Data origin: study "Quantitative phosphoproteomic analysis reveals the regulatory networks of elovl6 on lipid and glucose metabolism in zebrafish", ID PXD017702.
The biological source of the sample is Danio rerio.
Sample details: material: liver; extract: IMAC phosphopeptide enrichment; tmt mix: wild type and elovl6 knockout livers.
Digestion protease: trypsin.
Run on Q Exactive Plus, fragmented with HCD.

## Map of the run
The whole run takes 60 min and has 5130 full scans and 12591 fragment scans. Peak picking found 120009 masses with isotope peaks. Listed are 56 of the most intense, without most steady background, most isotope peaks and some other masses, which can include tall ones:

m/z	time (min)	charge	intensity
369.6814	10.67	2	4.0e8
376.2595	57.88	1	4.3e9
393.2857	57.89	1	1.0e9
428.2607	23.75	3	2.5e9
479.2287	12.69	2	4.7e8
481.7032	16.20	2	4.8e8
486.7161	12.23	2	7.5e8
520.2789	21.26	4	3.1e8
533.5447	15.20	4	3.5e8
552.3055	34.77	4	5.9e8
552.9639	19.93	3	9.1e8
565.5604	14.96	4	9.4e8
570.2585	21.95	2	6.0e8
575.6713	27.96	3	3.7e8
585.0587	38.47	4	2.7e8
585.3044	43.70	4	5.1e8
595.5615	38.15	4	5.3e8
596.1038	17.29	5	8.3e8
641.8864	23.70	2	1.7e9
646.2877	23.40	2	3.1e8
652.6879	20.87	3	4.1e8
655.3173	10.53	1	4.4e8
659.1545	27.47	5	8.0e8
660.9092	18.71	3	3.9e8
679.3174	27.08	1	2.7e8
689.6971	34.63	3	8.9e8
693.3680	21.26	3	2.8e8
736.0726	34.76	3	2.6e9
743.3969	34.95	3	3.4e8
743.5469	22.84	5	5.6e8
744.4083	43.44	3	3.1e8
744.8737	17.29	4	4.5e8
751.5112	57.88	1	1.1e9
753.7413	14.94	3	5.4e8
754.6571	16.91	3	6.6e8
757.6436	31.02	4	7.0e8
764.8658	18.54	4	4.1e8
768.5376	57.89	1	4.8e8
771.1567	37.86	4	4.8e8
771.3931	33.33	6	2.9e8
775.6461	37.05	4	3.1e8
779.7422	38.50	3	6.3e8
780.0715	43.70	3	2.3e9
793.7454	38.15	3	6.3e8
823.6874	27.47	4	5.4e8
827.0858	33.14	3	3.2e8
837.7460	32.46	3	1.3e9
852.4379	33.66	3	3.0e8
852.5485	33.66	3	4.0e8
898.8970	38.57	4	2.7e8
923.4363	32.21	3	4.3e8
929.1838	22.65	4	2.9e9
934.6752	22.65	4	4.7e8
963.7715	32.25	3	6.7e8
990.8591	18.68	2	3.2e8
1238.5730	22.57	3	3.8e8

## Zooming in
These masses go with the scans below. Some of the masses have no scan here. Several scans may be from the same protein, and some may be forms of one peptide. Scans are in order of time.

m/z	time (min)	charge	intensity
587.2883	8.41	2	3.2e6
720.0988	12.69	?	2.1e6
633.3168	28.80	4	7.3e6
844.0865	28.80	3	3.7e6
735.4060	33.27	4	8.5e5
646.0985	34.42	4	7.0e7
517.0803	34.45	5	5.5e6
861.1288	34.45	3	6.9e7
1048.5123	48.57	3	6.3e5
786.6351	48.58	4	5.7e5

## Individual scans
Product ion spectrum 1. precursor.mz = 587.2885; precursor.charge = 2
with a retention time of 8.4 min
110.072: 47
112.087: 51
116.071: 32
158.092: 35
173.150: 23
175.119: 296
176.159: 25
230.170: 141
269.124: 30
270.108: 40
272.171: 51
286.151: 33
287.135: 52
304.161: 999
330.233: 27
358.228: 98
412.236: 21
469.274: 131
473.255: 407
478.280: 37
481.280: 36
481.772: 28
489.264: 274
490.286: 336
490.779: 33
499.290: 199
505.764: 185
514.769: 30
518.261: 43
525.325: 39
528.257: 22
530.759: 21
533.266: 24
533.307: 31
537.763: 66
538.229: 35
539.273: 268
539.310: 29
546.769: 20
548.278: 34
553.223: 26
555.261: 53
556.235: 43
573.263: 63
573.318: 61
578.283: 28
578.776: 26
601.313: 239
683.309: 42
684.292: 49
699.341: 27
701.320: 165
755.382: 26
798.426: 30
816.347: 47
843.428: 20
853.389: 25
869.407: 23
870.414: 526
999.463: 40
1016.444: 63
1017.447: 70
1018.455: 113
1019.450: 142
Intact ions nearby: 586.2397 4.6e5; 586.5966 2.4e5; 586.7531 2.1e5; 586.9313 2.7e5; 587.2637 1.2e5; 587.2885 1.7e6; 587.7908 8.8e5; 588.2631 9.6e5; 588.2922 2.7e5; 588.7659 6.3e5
What it could be:
- [TMT6plex]-QDQPGDER	almost certain, 99%
Fragment ions:
304.161: y2
870.414: b6
473.255: b2
175.119: y1
601.313: b3
701.320: y6
230.170: intact tag
358.228: b1
573.263: y5
573.318: a3
287.135: y5(2+)
112.087: imm(R-NH3)
684.292: y6-NH3
816.347: y7
556.235: y5-NH3
683.309: y6-H2O
999.463: b7
270.108: int(PGD)
158.092: y1-NH3
286.151: y2-H2O
578.283: p-H2O(2+)
330.233: a1
755.382: b5
578.776: p-NH3(2+)
853.389: b6-NH3

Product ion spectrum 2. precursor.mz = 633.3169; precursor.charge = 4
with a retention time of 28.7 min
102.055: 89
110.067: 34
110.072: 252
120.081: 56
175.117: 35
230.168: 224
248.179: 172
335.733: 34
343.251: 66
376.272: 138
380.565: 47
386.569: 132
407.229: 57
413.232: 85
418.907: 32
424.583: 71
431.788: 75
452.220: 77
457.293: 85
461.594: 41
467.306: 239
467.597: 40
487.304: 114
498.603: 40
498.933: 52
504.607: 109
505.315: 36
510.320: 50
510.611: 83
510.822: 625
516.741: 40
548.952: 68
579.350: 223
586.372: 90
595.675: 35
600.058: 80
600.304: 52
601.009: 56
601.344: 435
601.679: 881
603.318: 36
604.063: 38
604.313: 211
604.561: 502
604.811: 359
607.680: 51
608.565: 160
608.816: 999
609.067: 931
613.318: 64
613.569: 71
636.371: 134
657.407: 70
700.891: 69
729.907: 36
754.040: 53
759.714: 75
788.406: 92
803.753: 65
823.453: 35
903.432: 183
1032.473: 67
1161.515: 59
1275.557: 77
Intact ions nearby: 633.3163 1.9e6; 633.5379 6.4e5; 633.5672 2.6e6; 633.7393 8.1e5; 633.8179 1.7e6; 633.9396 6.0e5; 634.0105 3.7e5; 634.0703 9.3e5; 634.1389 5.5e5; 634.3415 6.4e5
What it could be:
- [TMT6plex]-LNFS[Phospho]DDEENHSAK[TMT6plex]EK[TMT6plex]	almost certain, 99%
Fragment ions:
608.816: p-H3PO4(4+)
609.067: p-H3PO4(4+) 13C
510.822: y5(2+)
110.072: imm(H)
467.306: y4(2+)
230.168: intact tag
579.350: y6(2+)
903.432: b6-H3PO4
376.272: y1
636.371: y7(2+)
386.569: y6(3+)
487.304: y2-H2O
788.406: b5-H3PO4
102.055: imm(E)
457.293: b2
510.611: y9(3+)
1275.557: b9-H3PO4
431.788: y3(2+)
424.583: y7(3+)
700.891: y8(2+)
548.952: y10(3+)
1032.473: b7-H3PO4
343.251: b1
1161.515: b8-H3PO4
120.081: imm(F)
467.597: y8(3+)
505.315: y2

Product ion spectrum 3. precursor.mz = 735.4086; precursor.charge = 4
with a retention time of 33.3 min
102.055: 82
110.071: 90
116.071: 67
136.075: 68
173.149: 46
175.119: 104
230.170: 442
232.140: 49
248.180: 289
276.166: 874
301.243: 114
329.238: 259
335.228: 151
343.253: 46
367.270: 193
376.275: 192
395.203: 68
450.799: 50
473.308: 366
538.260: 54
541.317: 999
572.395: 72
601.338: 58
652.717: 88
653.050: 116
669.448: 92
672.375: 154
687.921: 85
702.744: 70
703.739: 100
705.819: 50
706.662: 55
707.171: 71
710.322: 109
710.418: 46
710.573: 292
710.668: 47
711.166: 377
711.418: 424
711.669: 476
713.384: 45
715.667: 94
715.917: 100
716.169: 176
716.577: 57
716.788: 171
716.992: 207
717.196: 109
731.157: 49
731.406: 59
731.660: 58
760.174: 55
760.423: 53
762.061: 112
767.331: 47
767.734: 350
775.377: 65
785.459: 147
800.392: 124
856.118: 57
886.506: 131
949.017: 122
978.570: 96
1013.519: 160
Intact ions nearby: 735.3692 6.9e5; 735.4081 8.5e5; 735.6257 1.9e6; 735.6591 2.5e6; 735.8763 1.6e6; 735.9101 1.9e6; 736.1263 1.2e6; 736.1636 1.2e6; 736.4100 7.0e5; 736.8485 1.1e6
What it could be:
- [TMT6plex]-IEEALTPESS[Phospho]PSK[TMT6plex]SPNK[TMT6plex]K[TMT6plex]	less likely, 35%
- [TMT6plex]-IEEALTPESSPSK[TMT6plex]S[Phospho]PNK[TMT6plex]K[TMT6plex]	less likely, 30%
- [TMT6plex]-IEEALTPES[Phospho]SPSK[TMT6plex]SPNK[TMT6plex]K[TMT6plex]	less likely, 10%
- [TMT6plex]-IEEALTPESSPS[Phospho]K[TMT6plex]SPNK[TMT6plex]K[TMT6plex]	less likely, 10%
Localization is not certain.
Fragment ions (top candidate):
230.170: intact tag
367.270: y2(2+)
376.275: y1
672.375: b4
785.459: b5
886.506: b6
949.017: b14-H3PO4(2+)
102.055: imm(E)
731.406: p-NH3(4+) 13C
731.660: p-NH3(4+) 13C2
601.338: b3
731.157: p-NH3(4+)
343.253: b1

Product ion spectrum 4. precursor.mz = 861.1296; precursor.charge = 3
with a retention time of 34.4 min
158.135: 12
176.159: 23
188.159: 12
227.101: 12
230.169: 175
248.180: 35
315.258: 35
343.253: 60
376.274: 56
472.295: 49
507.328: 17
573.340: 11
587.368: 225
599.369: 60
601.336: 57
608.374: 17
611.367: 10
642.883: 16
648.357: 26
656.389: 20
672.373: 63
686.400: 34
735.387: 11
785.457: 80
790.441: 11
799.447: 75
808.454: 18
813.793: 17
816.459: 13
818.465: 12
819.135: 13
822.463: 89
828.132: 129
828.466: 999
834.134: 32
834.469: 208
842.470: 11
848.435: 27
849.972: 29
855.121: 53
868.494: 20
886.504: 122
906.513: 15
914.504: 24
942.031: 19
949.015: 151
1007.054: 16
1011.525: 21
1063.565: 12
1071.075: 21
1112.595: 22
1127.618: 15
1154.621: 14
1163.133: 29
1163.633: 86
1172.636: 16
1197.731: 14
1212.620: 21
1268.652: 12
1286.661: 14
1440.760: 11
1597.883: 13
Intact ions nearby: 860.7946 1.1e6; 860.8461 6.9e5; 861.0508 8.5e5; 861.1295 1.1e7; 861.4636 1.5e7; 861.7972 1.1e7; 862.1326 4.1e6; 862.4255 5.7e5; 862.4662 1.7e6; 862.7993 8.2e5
What it could be:
- [TMT6plex]-IEEALTPESSPSK[TMT6plex]S[Phospho]PNK[TMT6plex]	almost certain, 99%
Fragment ions:
828.466: p-H3PO4(3+)
587.368: y3
230.169: intact tag
949.015: b14-H3PO4(2+)
886.504: b6
785.457: b5
799.447: y11-H3PO4(2+)
672.373: b4
599.369: y7-H3PO4(2+)
343.253: b1
601.336: b3
376.274: y1
855.121: p-H2O(3+)
472.295: b2
315.258: a1
686.400: y9-H3PO4(2+)
849.972: y12-H3PO4(2+)
848.435: y11(2+)
648.357: y7(2+)
914.504: b13(2+)
1112.595: b8
1071.075: y16-H3PO4(2+)
868.494: b6-H2O
656.389: y4-H3PO4
942.031: y14-H3PO4(2+)
507.328: y5-H3PO4(2+)
642.883: y8-H3PO4(2+)
906.513: y13-H3PO4(2+)
1286.661: b10
1197.731: y7-H3PO4
1597.883: y11-H3PO4
1268.652: b10-H2O
227.101: int(PE)
573.340: a3
735.387: y9(2+)

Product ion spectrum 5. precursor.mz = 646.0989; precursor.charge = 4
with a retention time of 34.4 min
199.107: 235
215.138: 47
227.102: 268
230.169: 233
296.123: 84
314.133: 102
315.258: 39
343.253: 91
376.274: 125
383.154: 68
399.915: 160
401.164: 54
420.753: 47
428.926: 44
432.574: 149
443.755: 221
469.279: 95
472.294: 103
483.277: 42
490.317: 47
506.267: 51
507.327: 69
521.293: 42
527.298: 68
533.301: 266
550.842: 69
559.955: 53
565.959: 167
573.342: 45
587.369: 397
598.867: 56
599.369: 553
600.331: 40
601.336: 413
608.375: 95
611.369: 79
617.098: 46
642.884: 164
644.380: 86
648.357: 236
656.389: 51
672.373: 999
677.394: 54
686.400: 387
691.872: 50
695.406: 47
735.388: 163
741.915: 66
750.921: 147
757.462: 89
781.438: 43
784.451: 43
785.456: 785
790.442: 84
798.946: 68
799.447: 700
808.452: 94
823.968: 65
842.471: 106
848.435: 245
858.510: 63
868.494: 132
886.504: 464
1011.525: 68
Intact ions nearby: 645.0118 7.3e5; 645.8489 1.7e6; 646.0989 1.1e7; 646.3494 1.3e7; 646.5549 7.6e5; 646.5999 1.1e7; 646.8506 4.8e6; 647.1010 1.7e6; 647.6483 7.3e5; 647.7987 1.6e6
The same neutral mass as scan 4, in a different charge state and at about the same time. Shared peaks include that scan's b4, b5, b6, y1, y3, y7(2+), y9(2+) and y11(2+).
What it could be:
- [TMT6plex]-IEEALTPESSPSK[TMT6plex]S[Phospho]PNK[TMT6plex]	almost certain, 98%
Fragment ions:
672.373: b4
785.456: b5
799.447: y11-H3PO4(2+)
599.369: y7-H3PO4(2+)
886.504: b6
601.336: b3
587.369: y3
686.400: y9-H3PO4(2+)
227.102: int(PE)
848.435: y11(2+)
648.357: y7(2+)
199.107: int(TP)
230.169: intact tag
565.959: y11(3+)
642.884: y8-H3PO4(2+)
735.388: y9(2+)
432.574: y7(3+)
750.921: y10-H3PO4(2+)
868.494: b6-H2O
376.274: y1
472.294: b2
314.133: int(PES)
343.253: b1
757.462: a5
644.380: a4
296.123: int(PES-H2O)
507.327: y5-H3PO4(2+)
550.842: y6-H3PO4(2+)
858.510: a6
401.164: int(PESS)
656.389: y4-H3PO4
691.872: y8(2+)
490.317: y2
215.138: int(LT)
573.342: a3
315.258: a1

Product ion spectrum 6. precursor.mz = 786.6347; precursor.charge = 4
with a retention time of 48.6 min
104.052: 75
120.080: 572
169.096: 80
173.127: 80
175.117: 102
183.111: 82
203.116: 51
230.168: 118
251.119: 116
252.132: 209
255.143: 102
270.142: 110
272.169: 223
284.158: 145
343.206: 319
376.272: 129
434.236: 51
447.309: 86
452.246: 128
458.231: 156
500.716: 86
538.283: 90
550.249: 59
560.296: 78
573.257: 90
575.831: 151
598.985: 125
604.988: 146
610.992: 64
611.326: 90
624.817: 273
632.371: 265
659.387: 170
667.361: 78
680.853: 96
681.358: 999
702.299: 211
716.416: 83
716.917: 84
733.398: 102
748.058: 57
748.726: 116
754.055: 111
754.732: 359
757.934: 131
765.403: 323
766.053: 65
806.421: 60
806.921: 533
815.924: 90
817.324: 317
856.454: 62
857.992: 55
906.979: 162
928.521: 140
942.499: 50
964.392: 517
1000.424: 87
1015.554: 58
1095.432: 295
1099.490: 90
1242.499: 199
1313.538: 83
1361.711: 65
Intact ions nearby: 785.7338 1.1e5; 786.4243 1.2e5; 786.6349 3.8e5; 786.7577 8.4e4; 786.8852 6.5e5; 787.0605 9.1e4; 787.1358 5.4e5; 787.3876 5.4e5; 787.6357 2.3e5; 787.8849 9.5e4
What it could be:
- [TMT6plex]-HK[TMT6plex]S[Phospho]EVEIPATVTAFMFDEDDAPR	almost certain, 99%
Fragment ions:
681.358: b7(2+)
120.080: imm(F)
806.921: b10-H2O(2+)
964.392: y8
765.403: b9(2+)
343.206: y3
817.324: y7
1095.432: y9
624.817: b6(2+)
632.371: b7-H3PO4(2+)
272.169: y2
702.299: y6
252.132: int(PAT-H2O)
1242.499: y10
906.979: b12-H2O(2+)
458.231: y4
575.831: b6-H3PO4(2+)
230.168: intact tag
270.142: int(PAT)
175.117: y1
255.143: y2-NH3
815.924: b10(2+)
611.326: b12(3+) 13C
573.257: y5
716.917: b9-H3PO4(2+) 13C
1313.538: y11
716.416: b9-H3PO4(2+)
169.096: int(PA)
560.296: b5(2+)
104.052: imm(M)
1361.711: b7
610.992: b12(3+)
856.454: b11-H2O(2+)
942.499: b13-H2O(2+)

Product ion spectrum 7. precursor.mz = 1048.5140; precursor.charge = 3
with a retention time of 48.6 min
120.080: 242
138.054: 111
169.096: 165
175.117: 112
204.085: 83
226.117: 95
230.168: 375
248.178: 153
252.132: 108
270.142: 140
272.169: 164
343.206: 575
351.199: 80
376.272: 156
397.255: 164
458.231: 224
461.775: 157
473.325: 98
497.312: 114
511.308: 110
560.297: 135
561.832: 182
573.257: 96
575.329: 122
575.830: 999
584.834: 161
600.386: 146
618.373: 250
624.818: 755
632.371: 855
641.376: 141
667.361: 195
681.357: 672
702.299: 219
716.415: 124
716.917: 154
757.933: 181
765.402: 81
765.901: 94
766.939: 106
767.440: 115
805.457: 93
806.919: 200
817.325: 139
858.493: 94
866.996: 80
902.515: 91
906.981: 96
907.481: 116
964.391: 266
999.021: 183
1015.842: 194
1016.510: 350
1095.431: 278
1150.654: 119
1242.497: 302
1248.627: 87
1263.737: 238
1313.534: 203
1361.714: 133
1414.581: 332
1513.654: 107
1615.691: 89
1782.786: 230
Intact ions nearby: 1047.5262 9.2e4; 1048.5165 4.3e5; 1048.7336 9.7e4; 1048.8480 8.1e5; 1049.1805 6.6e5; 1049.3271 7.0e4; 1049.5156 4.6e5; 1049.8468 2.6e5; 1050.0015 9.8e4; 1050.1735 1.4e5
The same neutral mass as scan 6, in a different charge state and at about the same time. The peaks in common include that scan's y4, y5, y6, y7, y8, y9, y10 and y11.
What it could be:
- [TMT6plex]-HK[TMT6plex]S[Phospho]EVEIPATVTAFMFDEDDAPR	almost certain, 99%
Fragment ions:
575.830: b6-H3PO4(2+)
632.371: b7-H3PO4(2+)
624.818: b6(2+)
681.357: b7(2+)
343.206: y3
230.168: intact tag
1414.581: y12
1242.497: y10
1095.431: y9
964.391: y8
120.080: imm(F)
1263.737: b7-H3PO4
1782.786: y16
458.231: y4
702.299: y6
1313.534: y11
806.919: b10-H2O(2+)
1015.842: p-H3PO4(3+)
169.096: int(PA)
272.169: y2
397.255: b3-H3PO4(2+)
461.775: b4-H3PO4(2+)
716.917: b9-H3PO4(2+) 13C
270.142: int(PAT)
817.325: y7
560.297: b5(2+)
1361.714: b7
716.415: b9-H3PO4(2+)
1150.654: b6-H3PO4
907.481: b12-H2O(2+) 13C
767.440: b10-H3PO4(2+) 13C
175.117: y1
511.308: b5-H3PO4(2+)
252.132: int(PAT-H2O)
1513.654: y13
766.939: b10-H3PO4(2+)
573.257: y5
906.981: b12-H2O(2+)
765.901: b9(2+) 13C
902.515: b13-H3PO4(2+)
1248.627: b6
765.402: b9(2+)
866.996: b12-H3PO4(2+)

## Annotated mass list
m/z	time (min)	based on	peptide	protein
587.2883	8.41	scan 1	[TMT6plex]-QDQPGDER	prrc2c
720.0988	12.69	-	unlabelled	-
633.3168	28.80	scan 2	[TMT6plex]-LNFS[Phospho]DDEENHSAK[TMT6plex]EK[TMT6plex]	prrc2c
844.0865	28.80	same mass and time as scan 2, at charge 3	[TMT6plex]-LNFS[Phospho]DDEENHSAK[TMT6plex]EK[TMT6plex]	prrc2c
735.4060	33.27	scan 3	[TMT6plex]-IEEALTPESS[Phospho]PSK[TMT6plex]SPNK[TMT6plex]K[TMT6plex] (site uncertain)	add3a
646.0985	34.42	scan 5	[TMT6plex]-IEEALTPESSPSK[TMT6plex]S[Phospho]PNK[TMT6plex]	add3a
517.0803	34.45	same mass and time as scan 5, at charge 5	[TMT6plex]-IEEALTPESSPSK[TMT6plex]S[Phospho]PNK[TMT6plex]	add3a
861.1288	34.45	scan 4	[TMT6plex]-IEEALTPESSPSK[TMT6plex]S[Phospho]PNK[TMT6plex]	add3a
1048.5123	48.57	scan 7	[TMT6plex]-HK[TMT6plex]S[Phospho]EVEIPATVTAFMFDEDDAPR	add3a
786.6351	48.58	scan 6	[TMT6plex]-HK[TMT6plex]S[Phospho]EVEIPATVTAFMFDEDDAPR	add3a

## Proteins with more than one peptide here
- Scans 1 and 2: 2 peptides of Protein PRRC2C (prrc2c, A0ACD6B7S9). These scans cover residues 91-98 and 360-374 of its 2815 residues.
- Scans 3, 4, 5, 6 and 7: 3 peptides of Adducin 3 (gamma) a (add3a, A0A2R8Q5P5). These scans cover residues 397-419 and 640-657 of its 678 residues.